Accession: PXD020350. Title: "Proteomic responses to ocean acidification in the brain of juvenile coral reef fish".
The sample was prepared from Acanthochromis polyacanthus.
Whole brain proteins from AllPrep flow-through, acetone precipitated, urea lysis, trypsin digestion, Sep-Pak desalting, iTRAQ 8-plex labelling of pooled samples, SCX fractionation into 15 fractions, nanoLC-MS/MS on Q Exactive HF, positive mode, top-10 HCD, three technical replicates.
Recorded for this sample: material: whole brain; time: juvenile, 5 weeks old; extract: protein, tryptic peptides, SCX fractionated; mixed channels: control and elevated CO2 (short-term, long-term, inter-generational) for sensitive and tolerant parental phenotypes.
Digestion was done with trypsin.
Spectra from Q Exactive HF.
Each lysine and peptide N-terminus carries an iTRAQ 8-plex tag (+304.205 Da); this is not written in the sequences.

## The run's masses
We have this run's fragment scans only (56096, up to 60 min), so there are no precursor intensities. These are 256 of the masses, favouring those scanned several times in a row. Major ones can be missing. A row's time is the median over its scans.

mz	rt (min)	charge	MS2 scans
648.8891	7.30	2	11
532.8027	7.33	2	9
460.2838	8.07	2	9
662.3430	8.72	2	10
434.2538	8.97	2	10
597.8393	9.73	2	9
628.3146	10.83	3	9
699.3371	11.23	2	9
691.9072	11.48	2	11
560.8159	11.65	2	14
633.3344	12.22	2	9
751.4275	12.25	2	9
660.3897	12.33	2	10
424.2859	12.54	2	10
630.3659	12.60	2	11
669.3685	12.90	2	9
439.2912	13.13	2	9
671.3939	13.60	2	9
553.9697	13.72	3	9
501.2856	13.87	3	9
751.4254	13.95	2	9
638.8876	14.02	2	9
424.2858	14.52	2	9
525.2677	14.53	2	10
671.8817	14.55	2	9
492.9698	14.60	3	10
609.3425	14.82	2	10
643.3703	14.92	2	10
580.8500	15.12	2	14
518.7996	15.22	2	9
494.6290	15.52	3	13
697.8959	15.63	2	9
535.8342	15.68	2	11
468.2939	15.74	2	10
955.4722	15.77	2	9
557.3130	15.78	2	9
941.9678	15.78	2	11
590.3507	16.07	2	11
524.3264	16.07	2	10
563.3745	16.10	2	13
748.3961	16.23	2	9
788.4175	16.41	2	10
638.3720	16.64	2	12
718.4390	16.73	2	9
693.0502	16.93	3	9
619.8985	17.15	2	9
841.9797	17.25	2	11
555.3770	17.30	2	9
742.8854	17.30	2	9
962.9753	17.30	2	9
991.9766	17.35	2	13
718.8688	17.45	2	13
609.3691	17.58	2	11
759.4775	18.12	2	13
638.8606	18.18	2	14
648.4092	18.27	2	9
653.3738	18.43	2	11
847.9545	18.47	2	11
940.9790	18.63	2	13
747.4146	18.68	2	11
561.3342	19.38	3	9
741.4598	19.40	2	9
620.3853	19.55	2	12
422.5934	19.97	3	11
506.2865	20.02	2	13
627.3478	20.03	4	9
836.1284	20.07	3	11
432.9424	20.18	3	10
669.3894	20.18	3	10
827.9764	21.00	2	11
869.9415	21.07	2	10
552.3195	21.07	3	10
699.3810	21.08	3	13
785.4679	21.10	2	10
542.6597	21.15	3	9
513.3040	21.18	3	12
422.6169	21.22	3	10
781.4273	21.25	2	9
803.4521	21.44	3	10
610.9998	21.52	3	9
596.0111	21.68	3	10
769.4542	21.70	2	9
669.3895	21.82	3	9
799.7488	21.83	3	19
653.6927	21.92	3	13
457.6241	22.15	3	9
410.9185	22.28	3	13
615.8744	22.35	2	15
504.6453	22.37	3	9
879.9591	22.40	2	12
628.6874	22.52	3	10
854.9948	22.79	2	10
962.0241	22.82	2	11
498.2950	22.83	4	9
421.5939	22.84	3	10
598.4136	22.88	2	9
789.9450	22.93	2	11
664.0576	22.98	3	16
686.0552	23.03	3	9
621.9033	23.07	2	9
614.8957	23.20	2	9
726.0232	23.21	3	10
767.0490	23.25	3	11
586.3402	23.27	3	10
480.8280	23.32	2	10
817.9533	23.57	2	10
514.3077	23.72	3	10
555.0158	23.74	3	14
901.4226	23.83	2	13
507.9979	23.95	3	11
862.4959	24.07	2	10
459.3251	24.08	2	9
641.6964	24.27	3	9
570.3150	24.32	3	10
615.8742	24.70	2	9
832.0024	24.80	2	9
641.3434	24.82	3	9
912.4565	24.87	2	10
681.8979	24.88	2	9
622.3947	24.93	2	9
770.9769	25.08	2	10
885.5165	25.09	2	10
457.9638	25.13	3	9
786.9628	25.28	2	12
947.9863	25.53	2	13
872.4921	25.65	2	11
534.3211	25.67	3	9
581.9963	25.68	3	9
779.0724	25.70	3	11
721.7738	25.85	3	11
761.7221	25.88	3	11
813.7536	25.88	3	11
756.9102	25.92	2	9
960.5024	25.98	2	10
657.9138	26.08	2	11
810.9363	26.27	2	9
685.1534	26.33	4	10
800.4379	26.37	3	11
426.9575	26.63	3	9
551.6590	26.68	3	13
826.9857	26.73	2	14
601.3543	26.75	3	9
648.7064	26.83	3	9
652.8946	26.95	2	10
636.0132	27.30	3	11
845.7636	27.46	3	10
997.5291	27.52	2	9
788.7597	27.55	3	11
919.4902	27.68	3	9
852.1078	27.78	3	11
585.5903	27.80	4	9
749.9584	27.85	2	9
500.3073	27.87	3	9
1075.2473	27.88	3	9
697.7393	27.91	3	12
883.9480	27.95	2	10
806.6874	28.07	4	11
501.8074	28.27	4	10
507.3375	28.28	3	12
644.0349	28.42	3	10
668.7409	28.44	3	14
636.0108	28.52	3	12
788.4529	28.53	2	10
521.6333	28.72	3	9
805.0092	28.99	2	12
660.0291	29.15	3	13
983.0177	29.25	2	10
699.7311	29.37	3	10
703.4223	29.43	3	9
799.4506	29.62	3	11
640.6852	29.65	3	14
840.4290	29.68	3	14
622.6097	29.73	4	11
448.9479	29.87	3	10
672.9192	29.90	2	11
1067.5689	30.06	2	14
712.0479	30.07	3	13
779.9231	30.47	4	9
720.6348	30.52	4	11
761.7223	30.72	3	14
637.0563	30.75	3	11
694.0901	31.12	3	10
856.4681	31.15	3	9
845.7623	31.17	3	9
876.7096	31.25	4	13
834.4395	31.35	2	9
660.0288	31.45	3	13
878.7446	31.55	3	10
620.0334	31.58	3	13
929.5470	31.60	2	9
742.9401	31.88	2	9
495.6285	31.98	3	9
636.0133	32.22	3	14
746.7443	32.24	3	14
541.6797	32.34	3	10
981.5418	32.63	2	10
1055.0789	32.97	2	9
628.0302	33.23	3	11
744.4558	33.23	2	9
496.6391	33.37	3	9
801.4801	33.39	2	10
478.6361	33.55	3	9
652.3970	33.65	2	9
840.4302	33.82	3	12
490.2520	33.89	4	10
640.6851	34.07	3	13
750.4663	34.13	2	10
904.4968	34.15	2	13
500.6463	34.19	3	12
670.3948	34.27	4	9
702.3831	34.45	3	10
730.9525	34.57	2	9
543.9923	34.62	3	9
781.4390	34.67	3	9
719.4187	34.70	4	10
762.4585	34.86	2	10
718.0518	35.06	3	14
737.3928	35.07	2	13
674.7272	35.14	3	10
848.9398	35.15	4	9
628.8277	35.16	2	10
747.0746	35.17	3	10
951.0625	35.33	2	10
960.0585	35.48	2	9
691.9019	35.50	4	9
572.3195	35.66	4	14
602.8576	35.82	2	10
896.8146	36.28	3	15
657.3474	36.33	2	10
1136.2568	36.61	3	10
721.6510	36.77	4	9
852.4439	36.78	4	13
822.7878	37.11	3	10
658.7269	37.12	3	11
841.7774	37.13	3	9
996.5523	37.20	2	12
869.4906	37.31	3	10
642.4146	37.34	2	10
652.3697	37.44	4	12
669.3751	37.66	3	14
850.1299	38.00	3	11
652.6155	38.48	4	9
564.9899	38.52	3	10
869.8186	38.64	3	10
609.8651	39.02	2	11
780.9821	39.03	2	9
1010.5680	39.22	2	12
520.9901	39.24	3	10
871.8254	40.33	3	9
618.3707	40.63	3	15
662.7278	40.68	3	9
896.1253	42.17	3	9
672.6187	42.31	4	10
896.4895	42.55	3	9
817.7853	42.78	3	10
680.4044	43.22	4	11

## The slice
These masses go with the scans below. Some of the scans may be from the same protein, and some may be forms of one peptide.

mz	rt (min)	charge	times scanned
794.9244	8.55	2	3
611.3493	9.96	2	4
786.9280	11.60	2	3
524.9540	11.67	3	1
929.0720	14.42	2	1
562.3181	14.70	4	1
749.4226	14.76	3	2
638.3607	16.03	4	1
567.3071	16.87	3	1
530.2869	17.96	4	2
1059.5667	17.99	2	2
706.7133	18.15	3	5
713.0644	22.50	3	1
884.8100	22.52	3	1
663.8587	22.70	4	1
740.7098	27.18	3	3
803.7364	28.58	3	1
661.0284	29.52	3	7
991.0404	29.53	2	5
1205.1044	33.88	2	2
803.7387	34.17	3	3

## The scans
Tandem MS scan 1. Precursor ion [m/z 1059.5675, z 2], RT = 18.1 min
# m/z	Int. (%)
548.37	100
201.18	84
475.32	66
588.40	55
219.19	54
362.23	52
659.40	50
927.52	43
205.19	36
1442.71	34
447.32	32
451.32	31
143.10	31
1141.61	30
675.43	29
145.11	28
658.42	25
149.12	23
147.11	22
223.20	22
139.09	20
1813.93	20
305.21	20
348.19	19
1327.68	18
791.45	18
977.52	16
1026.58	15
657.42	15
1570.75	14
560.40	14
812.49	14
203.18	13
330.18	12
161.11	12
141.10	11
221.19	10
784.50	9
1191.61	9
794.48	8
Sequence: GLLSHDVDADDQPK
Confidence: very strong, 99%
Alternatives: -
From: Si:dkey-276j7.1 (A0A3Q1EX64)
Interpreted peaks: 451.32 = y1, 548.37 = y2, 791.45 = y4, 977.52 = y6, 1191.61 = y8, 362.23 = b1, 475.32 = b2, 588.40 = b3, 675.43 = b4, 812.49 = b5, 927.52 = b6, 1026.58 = b7, 1141.61 = b8, 1327.68 = b10, 1442.71 = b11, 1570.75 = b12, 658.42 = y3-H2O, 659.40 = y3-NH3, 657.42 = b4-H2O, 794.48 = b5-H2O, 447.32 = a2, 560.40 = a3, 784.50 = a5, 305.21 = whole tag

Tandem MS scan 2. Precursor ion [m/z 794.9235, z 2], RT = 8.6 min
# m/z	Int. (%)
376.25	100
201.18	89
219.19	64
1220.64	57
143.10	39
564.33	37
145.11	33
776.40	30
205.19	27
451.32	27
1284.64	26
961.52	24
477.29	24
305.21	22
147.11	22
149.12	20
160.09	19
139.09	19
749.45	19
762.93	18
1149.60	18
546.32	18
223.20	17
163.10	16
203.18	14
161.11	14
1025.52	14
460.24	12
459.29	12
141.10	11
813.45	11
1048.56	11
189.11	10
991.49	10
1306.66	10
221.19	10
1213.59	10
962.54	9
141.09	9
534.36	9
Sequence: ATSPDSQM[Oxidation]K
Confidence: very strong, 99%
Alternatives: -
From: Si:dkey-276j7.1 (A0A3Q1EX64)
Interpreted peaks: 451.32 = y1, 813.45 = y4, 1025.52 = y6, 1213.59 = y8, 376.25 = b1, 477.29 = b2, 564.33 = b3, 776.40 = b5, 991.49 = b7, 534.36 = y2-CH4SO, 749.45 = y4-CH4SO, 961.52 = y6-CH4SO, 1048.56 = y7-CH4SO, 1149.60 = y8-CH4SO, 546.32 = b3-H2O, 762.93 = precursor-CH4SO++, 305.21 = whole tag

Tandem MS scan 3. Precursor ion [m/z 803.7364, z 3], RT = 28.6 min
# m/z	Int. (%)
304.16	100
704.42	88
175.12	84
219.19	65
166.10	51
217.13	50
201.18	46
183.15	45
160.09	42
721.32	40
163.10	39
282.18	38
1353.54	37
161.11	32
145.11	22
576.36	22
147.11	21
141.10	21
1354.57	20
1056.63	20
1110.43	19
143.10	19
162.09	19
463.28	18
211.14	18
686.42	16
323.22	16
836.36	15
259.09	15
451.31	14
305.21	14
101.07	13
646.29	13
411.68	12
Sequence: TGLQPLAAPFGTDN[Deamidated]GSSWER
Confidence: strong, 85%
Alternatives: -
From: Si:dkey-276j7.1 (A0A3Q1EX64)
Interpreted peaks: 175.12 = y1, 304.16 = y2, 721.32 = y6, 836.36 = y7, 463.28 = b2, 576.36 = b3, 704.42 = b4, 1056.63 = b8, 646.29 = y5-H2O, 686.42 = b4-H2O, 282.18 = int(PLA), 101.07 = imm(Q), 305.21 = whole tag

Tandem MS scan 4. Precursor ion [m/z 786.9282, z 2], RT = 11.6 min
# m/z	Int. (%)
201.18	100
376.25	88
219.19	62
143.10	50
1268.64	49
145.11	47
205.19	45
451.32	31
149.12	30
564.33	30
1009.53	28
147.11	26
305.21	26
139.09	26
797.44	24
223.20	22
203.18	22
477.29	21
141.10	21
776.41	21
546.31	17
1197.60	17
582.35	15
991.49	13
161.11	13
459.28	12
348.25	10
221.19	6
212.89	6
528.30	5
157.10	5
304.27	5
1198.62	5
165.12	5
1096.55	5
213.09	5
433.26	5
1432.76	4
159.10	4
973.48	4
Compared with scan 2, the neutral mass is about 15.99 Da lighter. The peaks in common include scan 2's b1, b2, b3, b5, b7 and y1. Moved by the same mass: scan 2's y4 to 797.44, y6 to 1009.53, y8 to 1197.60.
Sequence: ATSPDSQMK
Confidence: very strong, 99%
Alternatives: -
From: Si:dkey-276j7.1 (A0A3Q1EX64)
Interpreted peaks: 451.32 = y1, 582.35 = y2, 797.44 = y4, 1009.53 = y6, 1096.55 = y7, 1197.60 = y8, 376.25 = b1, 477.29 = b2, 564.33 = b3, 776.41 = b5, 991.49 = b7, 459.28 = b2-H2O, 546.31 = b3-H2O, 973.48 = b7-H2O, 348.25 = a1, 305.21 = whole tag

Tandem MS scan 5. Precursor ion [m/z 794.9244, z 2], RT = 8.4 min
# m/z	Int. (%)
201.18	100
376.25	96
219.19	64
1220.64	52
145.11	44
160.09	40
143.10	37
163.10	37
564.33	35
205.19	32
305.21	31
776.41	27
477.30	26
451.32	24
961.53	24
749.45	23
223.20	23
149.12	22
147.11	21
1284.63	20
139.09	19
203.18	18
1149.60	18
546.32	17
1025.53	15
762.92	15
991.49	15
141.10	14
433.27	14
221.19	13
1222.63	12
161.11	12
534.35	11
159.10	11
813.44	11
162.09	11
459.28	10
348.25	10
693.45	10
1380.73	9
The same precursor as scan 2 and at about the same time. Recurring here: scan 2's b1, b2, b3, b5, b7, y1, y4 and y6.
Sequence: ATSPDSQM[Oxidation]K
Confidence: very strong, 99%
Alternatives: -
From: Si:dkey-276j7.1 (A0A3Q1EX64)
Interpreted peaks: 451.32 = y1, 813.44 = y4, 1025.53 = y6, 376.25 = b1, 477.30 = b2, 564.33 = b3, 776.41 = b5, 991.49 = b7, 534.35 = y2-CH4SO, 749.45 = y4-CH4SO, 961.53 = y6-CH4SO, 1149.60 = y8-CH4SO, 459.28 = b2-H2O, 546.32 = b3-H2O, 348.25 = a1, 762.92 = precursor-CH4SO++, 305.21 = whole tag

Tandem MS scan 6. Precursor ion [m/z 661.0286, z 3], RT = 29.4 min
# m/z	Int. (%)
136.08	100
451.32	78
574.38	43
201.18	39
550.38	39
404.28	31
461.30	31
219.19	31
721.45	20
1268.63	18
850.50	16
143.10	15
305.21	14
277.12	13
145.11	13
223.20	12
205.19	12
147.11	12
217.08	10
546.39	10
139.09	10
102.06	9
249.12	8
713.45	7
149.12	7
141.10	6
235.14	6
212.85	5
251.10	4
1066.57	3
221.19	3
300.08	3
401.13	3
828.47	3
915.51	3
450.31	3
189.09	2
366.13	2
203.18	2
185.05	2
Sequence: VGIFETDSDYVK
Confidence: very strong, 99%
Alternatives: -
From: Si:dkey-276j7.1 (A0A3Q1EX64)
Interpreted peaks: 451.32 = y1, 550.38 = y2, 713.45 = y3, 828.47 = y4, 915.51 = y5, 404.28 = b1, 461.30 = b2, 574.38 = b3, 721.45 = b4, 850.50 = b5, 1066.57 = b7, 1268.63 = b9, 546.39 = a3, 189.09 = int(TD-CO), 217.08 = int(TD), 249.12 = int(FE-CO), 277.12 = int(FE), 366.13 = int(SDY), 102.06 = imm(E), 136.08 = imm(Y), 305.21 = whole tag

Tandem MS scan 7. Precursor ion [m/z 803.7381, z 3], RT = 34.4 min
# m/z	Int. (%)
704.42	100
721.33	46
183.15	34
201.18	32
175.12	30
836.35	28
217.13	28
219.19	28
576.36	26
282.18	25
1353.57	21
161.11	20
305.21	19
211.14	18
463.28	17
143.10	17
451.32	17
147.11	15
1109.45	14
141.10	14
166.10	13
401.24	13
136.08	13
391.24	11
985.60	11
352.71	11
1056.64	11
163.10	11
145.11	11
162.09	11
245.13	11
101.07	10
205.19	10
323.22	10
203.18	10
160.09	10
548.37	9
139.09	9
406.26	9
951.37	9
Same precursor as scan 3, but 6 min later. Recurring here: that scan's b2, b3, b4, b8, y1, y6 and y7.
Sequence: TGLQPLAAPFGTDN[Deamidated]GSSWER
Confidence: very strong, 99%
Alternatives: -
From: Si:dkey-276j7.1 (A0A3Q1EX64)
Interpreted peaks: 175.12 = y1, 721.33 = y6, 836.35 = y7, 951.37 = y8, 1109.45 = y10, 1353.57 = y12, 406.26 = b1, 463.28 = b2, 576.36 = b3, 704.42 = b4, 985.60 = b7, 1056.64 = b8, 548.37 = a3, 183.15 = int(PL-CO), 211.14 = int(PL), 217.13 = int(PF-CO), 245.13 = int(PF), 282.18 = int(PLA), 101.07 = imm(Q), 305.21 = whole tag

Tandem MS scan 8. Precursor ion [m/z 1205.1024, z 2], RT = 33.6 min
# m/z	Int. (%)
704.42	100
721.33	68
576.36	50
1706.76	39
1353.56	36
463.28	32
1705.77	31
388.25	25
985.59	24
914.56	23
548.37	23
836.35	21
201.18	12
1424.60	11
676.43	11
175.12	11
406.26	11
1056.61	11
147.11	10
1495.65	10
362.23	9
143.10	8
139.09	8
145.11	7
The same neutral mass as scan 7, in a different charge state. The peaks in common include scan 7's b3, b4, b7, b8, y1, y6, y7 and y12.
Sequence: TGLQPLAAPFGTDN[Deamidated]GSSWER
Confidence: very strong, 98%
Alternatives: -
From: Si:dkey-276j7.1 (A0A3Q1EX64)
Interpreted peaks: 175.12 = y1, 721.33 = y6, 836.35 = y7, 1353.56 = y12, 1424.60 = y13, 1495.65 = y14, 1705.77 = y16, 406.26 = b1, 463.28 = b2, 576.36 = b3, 704.42 = b4, 914.56 = b6, 985.59 = b7, 1056.61 = b8, 548.37 = a3, 1706.76 = y16 M+1

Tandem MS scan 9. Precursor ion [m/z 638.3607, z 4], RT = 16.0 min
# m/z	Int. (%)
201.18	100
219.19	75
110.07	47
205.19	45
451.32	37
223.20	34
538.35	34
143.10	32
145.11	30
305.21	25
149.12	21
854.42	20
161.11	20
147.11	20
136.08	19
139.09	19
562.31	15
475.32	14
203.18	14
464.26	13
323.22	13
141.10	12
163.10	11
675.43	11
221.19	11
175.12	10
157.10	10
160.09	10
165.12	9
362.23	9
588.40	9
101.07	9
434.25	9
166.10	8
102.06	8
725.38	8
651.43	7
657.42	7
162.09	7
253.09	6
Against scan 1, this peptide measures about 432.29 Da heavier. Shared peaks include that scan's b1, b2, b3, b4 and y1.
Sequence: GLLSHDVDADDQPKK
Confidence: strong, 90%
Alternatives: -
From: Si:dkey-276j7.1 (A0A3Q1EX64)
Interpreted peaks: 451.32 = y1, 362.23 = b1, 475.32 = b2, 588.40 = b3, 675.43 = b4, 464.26 = b6++, 657.42 = b4-H2O, 101.07 = imm(Q), 110.07 = imm(H), 305.21 = whole tag

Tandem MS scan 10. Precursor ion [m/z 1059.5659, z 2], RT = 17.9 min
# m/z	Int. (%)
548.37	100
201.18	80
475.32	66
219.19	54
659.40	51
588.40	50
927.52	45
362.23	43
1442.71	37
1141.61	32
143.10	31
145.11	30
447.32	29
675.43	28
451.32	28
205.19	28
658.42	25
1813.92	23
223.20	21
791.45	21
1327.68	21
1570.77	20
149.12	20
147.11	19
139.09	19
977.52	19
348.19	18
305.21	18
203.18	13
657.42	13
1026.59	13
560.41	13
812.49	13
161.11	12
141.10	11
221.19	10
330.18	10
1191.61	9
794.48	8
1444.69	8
The same precursor as scan 1 and at about the same time. Recurring here: scan 1's b10, b11, b12, y1, y2, y4, y6 and y8.
Sequence: GLLSHDVDADDQPK
Confidence: very strong, 99%
Alternatives: -
From: Si:dkey-276j7.1 (A0A3Q1EX64)
Interpreted peaks: 451.32 = y1, 548.37 = y2, 791.45 = y4, 977.52 = y6, 1191.61 = y8, 362.23 = b1, 475.32 = b2, 588.40 = b3, 675.43 = b4, 812.49 = b5, 927.52 = b6, 1026.59 = b7, 1141.61 = b8, 1327.68 = b10, 1442.71 = b11, 1570.77 = b12, 658.42 = y3-H2O, 659.40 = y3-NH3, 657.42 = b4-H2O, 794.48 = b5-H2O, 447.32 = a2, 560.41 = a3, 305.21 = whole tag

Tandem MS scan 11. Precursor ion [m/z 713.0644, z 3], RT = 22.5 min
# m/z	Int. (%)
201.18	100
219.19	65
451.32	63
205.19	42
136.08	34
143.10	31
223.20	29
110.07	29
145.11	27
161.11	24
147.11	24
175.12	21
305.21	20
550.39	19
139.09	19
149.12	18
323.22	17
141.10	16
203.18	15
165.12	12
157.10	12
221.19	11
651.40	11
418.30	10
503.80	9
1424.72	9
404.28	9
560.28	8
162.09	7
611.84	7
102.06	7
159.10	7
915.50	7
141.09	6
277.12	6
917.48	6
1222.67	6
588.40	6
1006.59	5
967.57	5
Relative to scan 6, this peptide measures about 156.11 Da heavier. The peaks in common include that scan's y1, y2 and y5. Shifted by that mass: scan 6's b5 to 1006.59 (b6 here), b7 to 1222.67 (b8 here), b9 to 1424.72 (b10 here).
Sequence: RVGIFETDSDYVK
Confidence: strong, 90%
Alternatives: -
From: Si:dkey-276j7.1 (A0A3Q1EX64)
Interpreted peaks: 451.32 = y1, 550.39 = y2, 915.50 = y5, 1006.59 = b6, 503.80 = b6++, 1222.67 = b8, 611.84 = b8++, 1424.72 = b10, 102.06 = imm(E), 136.08 = imm(Y), 305.21 = whole tag

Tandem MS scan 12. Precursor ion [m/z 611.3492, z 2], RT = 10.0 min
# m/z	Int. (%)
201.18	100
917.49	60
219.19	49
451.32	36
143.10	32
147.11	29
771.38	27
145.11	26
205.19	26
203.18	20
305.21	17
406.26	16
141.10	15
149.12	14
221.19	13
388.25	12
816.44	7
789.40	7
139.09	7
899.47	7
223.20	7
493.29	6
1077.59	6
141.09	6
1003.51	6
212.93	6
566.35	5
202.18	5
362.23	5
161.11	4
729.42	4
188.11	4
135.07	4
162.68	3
Sequence: not identified

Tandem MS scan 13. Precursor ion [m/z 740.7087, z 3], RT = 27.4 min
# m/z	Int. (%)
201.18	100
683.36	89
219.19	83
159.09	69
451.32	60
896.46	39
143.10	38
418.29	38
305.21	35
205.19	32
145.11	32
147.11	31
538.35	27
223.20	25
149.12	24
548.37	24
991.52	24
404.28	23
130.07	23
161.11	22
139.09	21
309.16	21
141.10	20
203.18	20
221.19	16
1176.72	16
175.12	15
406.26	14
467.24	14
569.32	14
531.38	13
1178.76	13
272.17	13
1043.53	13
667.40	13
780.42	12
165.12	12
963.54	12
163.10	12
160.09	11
Sequence: TYNPPNWFGGDESK
Confidence: very strong, 99%
Alternatives: -
From: Si:dkey-276j7.1 (A0A3Q1EX64)
Interpreted peaks: 451.32 = y1, 538.35 = y2, 667.40 = y3, 896.46 = y6, 1043.53 = y7, 406.26 = b1, 569.32 = b2, 683.36 = b3, 780.42 = b4, 991.52 = b6, 309.16 = int(NPP), 159.09 = imm(W), 305.21 = whole tag

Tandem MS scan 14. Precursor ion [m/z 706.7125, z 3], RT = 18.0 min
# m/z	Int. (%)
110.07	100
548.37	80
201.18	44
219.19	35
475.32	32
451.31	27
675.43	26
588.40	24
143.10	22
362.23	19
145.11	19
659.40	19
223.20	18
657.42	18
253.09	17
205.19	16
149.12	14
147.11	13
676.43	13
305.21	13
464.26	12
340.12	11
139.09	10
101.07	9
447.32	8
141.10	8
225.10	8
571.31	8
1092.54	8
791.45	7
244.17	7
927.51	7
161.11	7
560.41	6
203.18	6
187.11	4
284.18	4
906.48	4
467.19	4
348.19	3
The same neutral mass as scan 10, at another charge and at about the same time. The peaks in common include that scan's b1, b2, b3, b4, b6, y1, y2 and y4.
Sequence: GLLSHDVDADDQPK
Confidence: very strong, 99%
Alternatives: -
From: Si:dkey-276j7.1 (A0A3Q1EX64)
Interpreted peaks: 451.31 = y1, 548.37 = y2, 676.43 = y3, 791.45 = y4, 906.48 = y5, 1092.54 = y7, 362.23 = b1, 475.32 = b2, 588.40 = b3, 675.43 = b4, 927.51 = b6, 464.26 = b6++, 571.31 = b8++, 659.40 = y3-NH3, 657.42 = b4-H2O, 447.32 = a2, 560.41 = a3, 225.10 = int(SH), 253.09 = int(HD), 340.12 = int(SHD), 467.19 = int(HDVD), 101.07 = imm(Q), 110.07 = imm(H), 305.21 = whole tag

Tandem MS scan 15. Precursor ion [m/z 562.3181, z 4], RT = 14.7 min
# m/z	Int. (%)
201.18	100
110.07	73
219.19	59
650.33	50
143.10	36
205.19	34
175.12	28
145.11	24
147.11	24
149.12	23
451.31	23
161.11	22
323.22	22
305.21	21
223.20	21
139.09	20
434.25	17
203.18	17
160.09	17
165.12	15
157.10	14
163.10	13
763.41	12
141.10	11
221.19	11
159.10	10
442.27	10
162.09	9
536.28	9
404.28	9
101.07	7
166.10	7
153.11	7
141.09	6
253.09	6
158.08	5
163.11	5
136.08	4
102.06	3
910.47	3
Sequence: ETDIFSHDKNK
Confidence: very strong, 99%
Alternatives: -
From: Si:dkey-276j7.1 (A0A3Q1EX64)
Interpreted peaks: 451.31 = y1, 434.25 = b1, 650.33 = b3, 763.41 = b4, 910.47 = b5, 102.06 = imm(E), 110.07 = imm(H), 305.21 = whole tag

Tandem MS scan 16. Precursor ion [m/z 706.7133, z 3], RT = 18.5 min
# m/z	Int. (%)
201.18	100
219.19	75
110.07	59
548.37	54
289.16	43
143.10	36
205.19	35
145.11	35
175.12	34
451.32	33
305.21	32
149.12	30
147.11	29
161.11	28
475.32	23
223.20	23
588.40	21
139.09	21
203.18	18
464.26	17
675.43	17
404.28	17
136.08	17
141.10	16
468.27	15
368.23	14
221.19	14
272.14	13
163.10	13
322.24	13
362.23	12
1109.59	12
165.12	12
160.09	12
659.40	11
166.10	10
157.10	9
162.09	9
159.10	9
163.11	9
The same neutral mass as scan 10, in a different charge state. The peaks in common include that scan's b1, b2, b3, b4, y1 and y2.
Sequence: GLLSHDVDADDQPK
Confidence: very strong, 99%
Alternatives: -
From: Si:dkey-276j7.1 (A0A3Q1EX64)
Interpreted peaks: 451.32 = y1, 548.37 = y2, 362.23 = b1, 475.32 = b2, 588.40 = b3, 675.43 = b4, 464.26 = b6++, 659.40 = y3-NH3, 110.07 = imm(H), 305.21 = whole tag

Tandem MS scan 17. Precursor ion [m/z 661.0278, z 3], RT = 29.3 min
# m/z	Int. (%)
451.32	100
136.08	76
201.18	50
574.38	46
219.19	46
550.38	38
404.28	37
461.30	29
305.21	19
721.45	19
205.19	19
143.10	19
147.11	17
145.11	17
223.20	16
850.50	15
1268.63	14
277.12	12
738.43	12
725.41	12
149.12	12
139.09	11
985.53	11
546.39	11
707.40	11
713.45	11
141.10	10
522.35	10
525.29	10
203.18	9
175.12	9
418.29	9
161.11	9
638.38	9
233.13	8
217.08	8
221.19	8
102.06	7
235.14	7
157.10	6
The same precursor as scan 6 and at about the same time. The peaks in common include scan 6's b2, b3, b4, b5, b9, y1, y2 and y3.
Sequence: VGIFETDSDYVK
Confidence: very strong, 99%
Alternatives: -
From: Si:dkey-276j7.1 (A0A3Q1EX64)
Interpreted peaks: 451.32 = y1, 550.38 = y2, 713.45 = y3, 404.28 = b1, 461.30 = b2, 574.38 = b3, 721.45 = b4, 850.50 = b5, 1268.63 = b9, 546.39 = a3, 217.08 = int(TD), 277.12 = int(FE), 102.06 = imm(E), 136.08 = imm(Y), 305.21 = whole tag

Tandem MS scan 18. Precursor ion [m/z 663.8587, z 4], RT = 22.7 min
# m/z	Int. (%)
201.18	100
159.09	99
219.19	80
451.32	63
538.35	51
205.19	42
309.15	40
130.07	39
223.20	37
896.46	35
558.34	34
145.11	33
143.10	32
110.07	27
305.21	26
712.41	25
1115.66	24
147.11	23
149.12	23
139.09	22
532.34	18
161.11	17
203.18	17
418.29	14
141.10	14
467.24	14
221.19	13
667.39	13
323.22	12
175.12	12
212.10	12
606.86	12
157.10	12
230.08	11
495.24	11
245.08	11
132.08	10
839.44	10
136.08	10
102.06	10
Against scan 13, this peptide measures about 432.30 Da heavier. Recurring here: scan 13's y1, y2, y3 and y6. Shifted by that mass: scan 13's b3 to 1115.66 (b4 here).
Sequence: KTYNPPNWFGGDESK
Confidence: very strong, 99%
Alternatives: -
From: Si:dkey-276j7.1 (A0A3Q1EX64)
Interpreted peaks: 451.32 = y1, 538.35 = y2, 667.39 = y3, 839.44 = y5, 896.46 = y6, 1115.66 = b4, 558.34 = b4++, 606.86 = b5++, 712.41 = b7++, 230.08 = int(GGD), 309.15 = int(NPP), 495.24 = int(PPNW), 102.06 = imm(E), 136.08 = imm(Y), 159.09 = imm(W), 305.21 = whole tag

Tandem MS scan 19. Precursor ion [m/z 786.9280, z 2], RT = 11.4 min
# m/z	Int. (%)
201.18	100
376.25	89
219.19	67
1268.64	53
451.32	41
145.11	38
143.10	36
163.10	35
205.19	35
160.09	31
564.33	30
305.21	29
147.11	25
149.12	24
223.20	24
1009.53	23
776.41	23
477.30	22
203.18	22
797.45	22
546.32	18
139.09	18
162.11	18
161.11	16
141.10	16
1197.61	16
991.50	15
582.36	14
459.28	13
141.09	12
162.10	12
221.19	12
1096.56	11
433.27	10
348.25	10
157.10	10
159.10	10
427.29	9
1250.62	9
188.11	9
The same precursor as scan 4 and at about the same time. Recurring here: that scan's b5, b7, y1, y2, y4, y6, y7 and y8.
Sequence: ATSPDSQMK
Confidence: very strong, 99%
Alternatives: -
From: Si:dkey-276j7.1 (A0A3Q1EX64)
Interpreted peaks: 451.32 = y1, 582.36 = y2, 797.45 = y4, 1009.53 = y6, 1096.56 = y7, 1197.61 = y8, 376.25 = b1, 477.30 = b2, 564.33 = b3, 776.41 = b5, 991.50 = b7, 459.28 = b2-H2O, 546.32 = b3-H2O, 348.25 = a1, 305.21 = whole tag

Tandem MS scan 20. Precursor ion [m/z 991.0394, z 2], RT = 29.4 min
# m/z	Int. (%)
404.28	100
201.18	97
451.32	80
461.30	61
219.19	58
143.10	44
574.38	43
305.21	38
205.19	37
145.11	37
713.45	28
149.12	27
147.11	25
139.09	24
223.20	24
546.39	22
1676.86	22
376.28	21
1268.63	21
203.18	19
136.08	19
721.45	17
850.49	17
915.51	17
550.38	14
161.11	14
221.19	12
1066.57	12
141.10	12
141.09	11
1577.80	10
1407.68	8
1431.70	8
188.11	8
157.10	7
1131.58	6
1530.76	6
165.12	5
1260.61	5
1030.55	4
Same neutral mass as scan 6, in a different charge state and at about the same time. Recurring here: that scan's b4, b5, b7, b9, y1, y2, y3 and y5.
Sequence: VGIFETDSDYVK
Confidence: very strong, 99%
Alternatives: -
From: Si:dkey-276j7.1 (A0A3Q1EX64)
Interpreted peaks: 451.32 = y1, 550.38 = y2, 713.45 = y3, 915.51 = y5, 1030.55 = y6, 1131.58 = y7, 1260.61 = y8, 1407.68 = y9, 1577.80 = y11, 404.28 = b1, 461.30 = b2, 574.38 = b3, 721.45 = b4, 850.49 = b5, 1066.57 = b7, 1268.63 = b9, 1431.70 = b10, 1530.76 = b11, 376.28 = a1, 546.39 = a3, 136.08 = imm(Y), 305.21 = whole tag

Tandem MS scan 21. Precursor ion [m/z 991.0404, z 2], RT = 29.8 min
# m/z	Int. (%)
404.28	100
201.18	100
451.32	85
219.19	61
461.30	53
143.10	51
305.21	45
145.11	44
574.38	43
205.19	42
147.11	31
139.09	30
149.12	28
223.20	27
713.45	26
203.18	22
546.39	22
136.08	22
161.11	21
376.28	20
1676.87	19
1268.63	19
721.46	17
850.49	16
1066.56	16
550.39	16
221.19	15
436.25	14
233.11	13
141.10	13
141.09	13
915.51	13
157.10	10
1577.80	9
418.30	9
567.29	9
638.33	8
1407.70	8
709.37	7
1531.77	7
Same precursor as scan 20 and at about the same time. The peaks in common include scan 20's b7, b9, y1, y2, y3, y5, y9 and y11.
Sequence: VGIFETDSDYVK
Confidence: very strong, 99%
Alternatives: -
From: Si:dkey-276j7.1 (A0A3Q1EX64)
Interpreted peaks: 451.32 = y1, 550.39 = y2, 713.45 = y3, 915.51 = y5, 1407.70 = y9, 1577.80 = y11, 404.28 = b1, 461.30 = b2, 574.38 = b3, 721.46 = b4, 850.49 = b5, 1066.56 = b7, 1268.63 = b9, 376.28 = a1, 546.39 = a3, 136.08 = imm(Y), 305.21 = whole tag

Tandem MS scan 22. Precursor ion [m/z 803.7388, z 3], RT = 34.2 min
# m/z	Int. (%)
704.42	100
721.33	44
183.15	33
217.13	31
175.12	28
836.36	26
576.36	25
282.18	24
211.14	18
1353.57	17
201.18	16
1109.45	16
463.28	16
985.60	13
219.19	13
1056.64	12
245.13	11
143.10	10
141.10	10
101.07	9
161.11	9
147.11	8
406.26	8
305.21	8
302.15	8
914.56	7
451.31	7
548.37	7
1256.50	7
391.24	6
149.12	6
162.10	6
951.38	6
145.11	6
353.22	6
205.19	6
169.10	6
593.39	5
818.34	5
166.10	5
Same precursor as scan 7 and at about the same time. Recurring here: scan 7's b7, b8, y1, y6, y7, y8, y10 and y12.
Sequence: TGLQPLAAPFGTDN[Deamidated]GSSWER
Confidence: very strong, 99%
Alternatives: -
From: Si:dkey-276j7.1 (A0A3Q1EX64)
Interpreted peaks: 175.12 = y1, 721.33 = y6, 836.36 = y7, 951.38 = y8, 1109.45 = y10, 1256.50 = y11, 1353.57 = y12, 406.26 = b1, 463.28 = b2, 576.36 = b3, 704.42 = b4, 914.56 = b6, 985.60 = b7, 1056.64 = b8, 818.34 = y7-H2O, 548.37 = a3, 141.10 = int(AP-CO), 169.10 = int(AP), 183.15 = int(PL-CO), 211.14 = int(PL), 217.13 = int(PF-CO), 245.13 = int(PF), 282.18 = int(PLA), 302.15 = int(PFG), 353.22 = int(PLAA), 101.07 = imm(Q)

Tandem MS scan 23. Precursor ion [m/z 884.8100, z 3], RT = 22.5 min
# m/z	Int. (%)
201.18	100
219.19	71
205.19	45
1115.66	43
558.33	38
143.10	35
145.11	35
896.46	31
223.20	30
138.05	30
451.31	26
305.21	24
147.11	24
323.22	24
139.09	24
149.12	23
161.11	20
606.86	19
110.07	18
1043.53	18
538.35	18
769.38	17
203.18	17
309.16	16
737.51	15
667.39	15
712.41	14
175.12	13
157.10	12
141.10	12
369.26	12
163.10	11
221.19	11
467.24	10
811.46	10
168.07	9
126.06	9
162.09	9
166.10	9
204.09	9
The same neutral mass as scan 18, in a different charge state and at about the same time. Shared peaks include scan 18's b4, b4++, b5++, b7++, y1, y2, y3 and y6.
Sequence: KTYNPPNWFGGDESK
Confidence: very strong, 99%
Alternatives: -
From: Si:dkey-276j7.1 (A0A3Q1EX64)
Interpreted peaks: 451.31 = y1, 538.35 = y2, 667.39 = y3, 896.46 = y6, 1043.53 = y7, 769.38 = y11++, 737.51 = b1, 369.26 = b1++, 1115.66 = b4, 558.33 = b4++, 606.86 = b5++, 712.41 = b7++, 309.16 = int(NPP), 305.21 = whole tag

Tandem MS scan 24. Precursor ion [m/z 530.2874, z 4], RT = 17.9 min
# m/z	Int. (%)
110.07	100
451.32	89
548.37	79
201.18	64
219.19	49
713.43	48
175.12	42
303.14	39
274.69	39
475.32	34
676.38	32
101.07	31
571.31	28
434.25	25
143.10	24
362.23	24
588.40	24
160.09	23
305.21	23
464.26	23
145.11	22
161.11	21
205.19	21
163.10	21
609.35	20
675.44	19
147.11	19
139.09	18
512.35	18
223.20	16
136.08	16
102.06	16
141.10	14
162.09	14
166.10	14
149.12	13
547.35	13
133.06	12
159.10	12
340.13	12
Same neutral mass as scan 1, in a different charge state and at about the same time. Shared peaks include scan 1's b1, b2, b3, y1 and y2.
Sequence: GLLSHDVDADDQPK
Confidence: very strong, 99%
Alternatives: -
From: Si:dkey-276j7.1 (A0A3Q1EX64)
Interpreted peaks: 451.32 = y1, 548.37 = y2, 274.69 = y2++, 362.23 = b1, 475.32 = b2, 588.40 = b3, 464.26 = b6++, 571.31 = b8++, 340.13 = int(SHD), 101.07 = imm(Q), 110.07 = imm(H), 305.21 = whole tag

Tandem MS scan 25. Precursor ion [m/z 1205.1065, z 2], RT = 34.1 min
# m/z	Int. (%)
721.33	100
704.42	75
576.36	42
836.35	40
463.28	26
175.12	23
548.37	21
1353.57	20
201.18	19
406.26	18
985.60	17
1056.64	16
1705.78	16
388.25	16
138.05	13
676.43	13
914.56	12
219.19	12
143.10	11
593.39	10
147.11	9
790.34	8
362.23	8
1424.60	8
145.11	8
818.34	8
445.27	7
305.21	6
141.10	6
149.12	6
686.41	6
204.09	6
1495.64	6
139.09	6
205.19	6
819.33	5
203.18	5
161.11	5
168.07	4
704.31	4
The same neutral mass as scan 22, at another charge and at about the same time. Shared peaks include that scan's b4, b6, b7, b8, y1, y6, y7 and y12.
Sequence: TGLQPLAAPFGTDN[Deamidated]GSSWER
Confidence: very strong, 99%
Alternatives: -
From: Si:dkey-276j7.1 (A0A3Q1EX64)
Interpreted peaks: 175.12 = y1, 721.33 = y6, 836.35 = y7, 1353.57 = y12, 1424.60 = y13, 1495.64 = y14, 1705.78 = y16, 406.26 = b1, 463.28 = b2, 576.36 = b3, 704.42 = b4, 914.56 = b6, 985.60 = b7, 1056.64 = b8, 818.34 = y7-H2O, 819.33 = y7-NH3, 445.27 = b2-H2O, 686.41 = b4-H2O, 548.37 = a3, 676.43 = a4, 305.21 = whole tag

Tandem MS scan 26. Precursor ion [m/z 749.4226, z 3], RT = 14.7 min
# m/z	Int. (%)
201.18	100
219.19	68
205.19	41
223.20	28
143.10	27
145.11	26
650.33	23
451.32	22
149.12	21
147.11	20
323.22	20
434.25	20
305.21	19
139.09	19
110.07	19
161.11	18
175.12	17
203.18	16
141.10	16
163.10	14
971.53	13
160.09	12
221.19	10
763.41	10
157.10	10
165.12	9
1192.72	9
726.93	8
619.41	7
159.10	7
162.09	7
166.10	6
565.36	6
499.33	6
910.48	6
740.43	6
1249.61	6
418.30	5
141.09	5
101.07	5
The same neutral mass as scan 15, at another charge and at about the same time. The peaks in common include that scan's b1, b3, b4, b5 and y1.
Sequence: ETDIFSHDKNK
Confidence: very strong, 99%
Alternatives: -
From: Si:dkey-276j7.1 (A0A3Q1EX64)
Interpreted peaks: 451.32 = y1, 565.36 = y2, 499.33 = y3++, 434.25 = b1, 650.33 = b3, 763.41 = b4, 910.48 = b5, 1249.61 = b8, 110.07 = imm(H), 305.21 = whole tag

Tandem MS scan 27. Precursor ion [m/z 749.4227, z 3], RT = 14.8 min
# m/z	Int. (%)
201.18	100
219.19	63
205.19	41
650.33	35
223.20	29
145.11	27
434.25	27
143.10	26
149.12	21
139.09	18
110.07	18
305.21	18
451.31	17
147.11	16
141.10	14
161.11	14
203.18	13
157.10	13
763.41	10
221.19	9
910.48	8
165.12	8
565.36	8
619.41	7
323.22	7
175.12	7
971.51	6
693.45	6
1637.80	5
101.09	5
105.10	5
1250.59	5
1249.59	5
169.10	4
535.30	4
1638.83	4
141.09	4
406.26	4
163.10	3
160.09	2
The same precursor as scan 26 and at about the same time. The peaks in common include scan 26's b1, b3, b4, b5, b8, y1 and y2.
Sequence: ETDIFSHDKNK
Confidence: very strong, 99%
Alternatives: -
From: Si:dkey-276j7.1 (A0A3Q1EX64)
Interpreted peaks: 451.31 = y1, 565.36 = y2, 434.25 = b1, 535.30 = b2, 650.33 = b3, 763.41 = b4, 910.48 = b5, 1249.59 = b8, 406.26 = a1, 110.07 = imm(H), 305.21 = whole tag, 1250.59 = b8 M+1

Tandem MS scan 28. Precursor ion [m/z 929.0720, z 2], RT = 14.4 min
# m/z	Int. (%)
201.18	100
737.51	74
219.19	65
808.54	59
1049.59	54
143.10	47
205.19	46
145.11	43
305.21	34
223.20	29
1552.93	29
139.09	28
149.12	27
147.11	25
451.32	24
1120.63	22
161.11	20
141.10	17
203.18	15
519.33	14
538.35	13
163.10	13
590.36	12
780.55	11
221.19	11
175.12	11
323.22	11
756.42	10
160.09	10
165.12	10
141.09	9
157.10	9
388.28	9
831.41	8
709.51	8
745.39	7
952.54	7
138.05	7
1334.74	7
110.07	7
Sequence: KAPPVSMSK
Confidence: very strong, 99%
Alternatives: -
From: Si:dkey-276j7.1 (A0A3Q1EX64)
Interpreted peaks: 451.32 = y1, 538.35 = y2, 756.42 = y4, 952.54 = y6, 1049.59 = y7, 1120.63 = y8, 737.51 = b1, 808.54 = b2, 709.51 = a1, 780.55 = a2, 305.21 = whole tag

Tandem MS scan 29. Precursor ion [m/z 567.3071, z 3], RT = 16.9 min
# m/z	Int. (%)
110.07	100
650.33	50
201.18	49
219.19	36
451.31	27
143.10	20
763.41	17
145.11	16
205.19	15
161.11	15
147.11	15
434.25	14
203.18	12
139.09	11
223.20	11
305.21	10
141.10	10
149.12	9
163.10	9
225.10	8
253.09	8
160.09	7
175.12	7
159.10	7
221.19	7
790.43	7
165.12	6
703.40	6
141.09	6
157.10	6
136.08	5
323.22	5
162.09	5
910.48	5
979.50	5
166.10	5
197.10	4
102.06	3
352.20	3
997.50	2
Relative to scan 15, this peptide measures about 546.34 Da lighter. Shared peaks include that scan's b1, b3, b4, b5 and y1.
Sequence: ETDIFSHDK
Confidence: very strong, 99%
Alternatives: -
From: Si:dkey-276j7.1 (A0A3Q1EX64)
Interpreted peaks: 451.31 = y1, 703.40 = y3, 352.20 = y3++, 790.43 = y4, 434.25 = b1, 650.33 = b3, 763.41 = b4, 910.48 = b5, 997.50 = b6, 979.50 = b6-H2O, 197.10 = int(SH-CO), 225.10 = int(SH), 253.09 = int(HD), 102.06 = imm(E), 110.07 = imm(H), 305.21 = whole tag

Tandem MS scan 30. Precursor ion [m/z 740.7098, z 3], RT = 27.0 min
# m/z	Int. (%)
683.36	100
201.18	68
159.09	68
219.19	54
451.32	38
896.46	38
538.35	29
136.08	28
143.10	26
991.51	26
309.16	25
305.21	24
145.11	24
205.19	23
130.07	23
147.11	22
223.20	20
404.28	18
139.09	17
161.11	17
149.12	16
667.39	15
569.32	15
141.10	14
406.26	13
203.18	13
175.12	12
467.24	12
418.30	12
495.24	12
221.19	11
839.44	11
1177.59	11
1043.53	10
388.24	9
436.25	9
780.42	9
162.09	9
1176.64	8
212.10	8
Same precursor as scan 13 and at about the same time. Shared peaks include scan 13's b3, b4, b6, y1, y2, y3, y6 and y7.
Sequence: TYNPPNWFGGDESK
Confidence: very strong, 99%
Alternatives: -
From: Si:dkey-276j7.1 (A0A3Q1EX64)
Interpreted peaks: 451.32 = y1, 538.35 = y2, 667.39 = y3, 839.44 = y5, 896.46 = y6, 1043.53 = y7, 406.26 = b1, 569.32 = b2, 683.36 = b3, 780.42 = b4, 991.51 = b6, 1177.59 = b7, 212.10 = int(NP), 309.16 = int(NPP), 495.24 = int(PPNW), 136.08 = imm(Y), 159.09 = imm(W), 305.21 = whole tag

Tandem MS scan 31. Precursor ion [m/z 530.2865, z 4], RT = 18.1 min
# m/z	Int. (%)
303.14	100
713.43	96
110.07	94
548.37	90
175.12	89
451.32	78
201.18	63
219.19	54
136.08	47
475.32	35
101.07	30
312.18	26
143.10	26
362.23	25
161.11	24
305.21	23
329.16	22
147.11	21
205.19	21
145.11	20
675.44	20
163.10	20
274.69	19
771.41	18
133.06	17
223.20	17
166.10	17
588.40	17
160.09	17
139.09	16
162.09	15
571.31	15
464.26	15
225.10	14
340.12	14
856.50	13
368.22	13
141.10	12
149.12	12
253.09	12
Same neutral mass as scan 10, at another charge and at about the same time. Shared peaks include scan 10's b1, b2, b3, b4, y1 and y2.
Sequence: GLLSHDVDADDQPK
Confidence: very strong, 99%
Alternatives: -
From: Si:dkey-276j7.1 (A0A3Q1EX64)
Interpreted peaks: 451.32 = y1, 548.37 = y2, 274.69 = y2++, 362.23 = b1, 475.32 = b2, 588.40 = b3, 675.44 = b4, 464.26 = b6++, 571.31 = b8++, 340.12 = int(SHD), 101.07 = imm(Q), 110.07 = imm(H), 305.21 = whole tag

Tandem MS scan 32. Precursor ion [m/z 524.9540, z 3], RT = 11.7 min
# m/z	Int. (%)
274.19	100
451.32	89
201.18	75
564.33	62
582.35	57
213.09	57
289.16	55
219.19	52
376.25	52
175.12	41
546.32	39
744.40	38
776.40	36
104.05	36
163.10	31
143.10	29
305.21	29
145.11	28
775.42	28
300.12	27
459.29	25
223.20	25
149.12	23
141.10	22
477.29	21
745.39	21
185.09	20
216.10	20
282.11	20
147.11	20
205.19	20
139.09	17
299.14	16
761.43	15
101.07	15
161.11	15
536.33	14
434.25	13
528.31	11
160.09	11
Same neutral mass as scan 19, at another charge and at about the same time. Recurring here: scan 19's b1, b2, b3, b5, y1 and y2.
Sequence: ATSPDSQMK
Confidence: very strong, 99%
Alternatives: -
From: Si:dkey-276j7.1 (A0A3Q1EX64)
Interpreted peaks: 451.32 = y1, 582.35 = y2, 376.25 = b1, 477.29 = b2, 564.33 = b3, 776.40 = b5, 459.29 = b2-H2O, 546.32 = b3-H2O, 536.33 = a3, 282.11 = int(SPD-H2O), 300.12 = int(SPD), 101.07 = imm(Q), 104.05 = imm(M), 305.21 = whole tag

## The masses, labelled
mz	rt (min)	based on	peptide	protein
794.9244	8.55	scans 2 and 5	ATSPDSQM[Oxidation]K	Si:dkey-276j7.1 (A0A3Q1EX64)
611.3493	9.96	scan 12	unknown	-
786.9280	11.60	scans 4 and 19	ATSPDSQMK	Si:dkey-276j7.1 (A0A3Q1EX64)
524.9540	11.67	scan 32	ATSPDSQMK	Si:dkey-276j7.1 (A0A3Q1EX64)
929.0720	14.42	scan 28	KAPPVSMSK	Si:dkey-276j7.1 (A0A3Q1EX64)
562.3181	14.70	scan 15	ETDIFSHDKNK	Si:dkey-276j7.1 (A0A3Q1EX64)
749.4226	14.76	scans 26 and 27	ETDIFSHDKNK	Si:dkey-276j7.1 (A0A3Q1EX64)
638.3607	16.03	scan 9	GLLSHDVDADDQPKK	Si:dkey-276j7.1 (A0A3Q1EX64)
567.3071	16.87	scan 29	ETDIFSHDK	Si:dkey-276j7.1 (A0A3Q1EX64)
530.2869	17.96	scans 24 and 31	GLLSHDVDADDQPK	Si:dkey-276j7.1 (A0A3Q1EX64)
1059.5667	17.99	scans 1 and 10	GLLSHDVDADDQPK	Si:dkey-276j7.1 (A0A3Q1EX64)
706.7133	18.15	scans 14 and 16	GLLSHDVDADDQPK	Si:dkey-276j7.1 (A0A3Q1EX64)
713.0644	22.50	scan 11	RVGIFETDSDYVK	Si:dkey-276j7.1 (A0A3Q1EX64)
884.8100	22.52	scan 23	KTYNPPNWFGGDESK	Si:dkey-276j7.1 (A0A3Q1EX64)
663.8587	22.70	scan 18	KTYNPPNWFGGDESK	Si:dkey-276j7.1 (A0A3Q1EX64)
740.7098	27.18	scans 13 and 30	TYNPPNWFGGDESK	Si:dkey-276j7.1 (A0A3Q1EX64)
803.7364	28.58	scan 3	TGLQPLAAPFGTDN[Deamidated]GSSWER	Si:dkey-276j7.1 (A0A3Q1EX64)
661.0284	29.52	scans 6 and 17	VGIFETDSDYVK	Si:dkey-276j7.1 (A0A3Q1EX64)
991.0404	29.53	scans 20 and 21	VGIFETDSDYVK	Si:dkey-276j7.1 (A0A3Q1EX64)
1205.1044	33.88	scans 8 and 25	TGLQPLAAPFGTDN[Deamidated]GSSWER	Si:dkey-276j7.1 (A0A3Q1EX64)
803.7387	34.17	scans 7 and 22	TGLQPLAAPFGTDN[Deamidated]GSSWER	Si:dkey-276j7.1 (A0A3Q1EX64)

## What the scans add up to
- Scans 1, 2, 3, 4, 5, 6, 7, 8, 9, 10, 11, 13, 14, 15, 16, 17, 18, 19, 20, 21, 22, 23, 24, 25, 26, 27, 28, 29, 30, 31 and 32: 11 peptides of Si:dkey-276j7.1 (A0A3Q1EX64). These scans cover residues 66-78, 87-115, 120-159 and 186-194 of its 233 residues.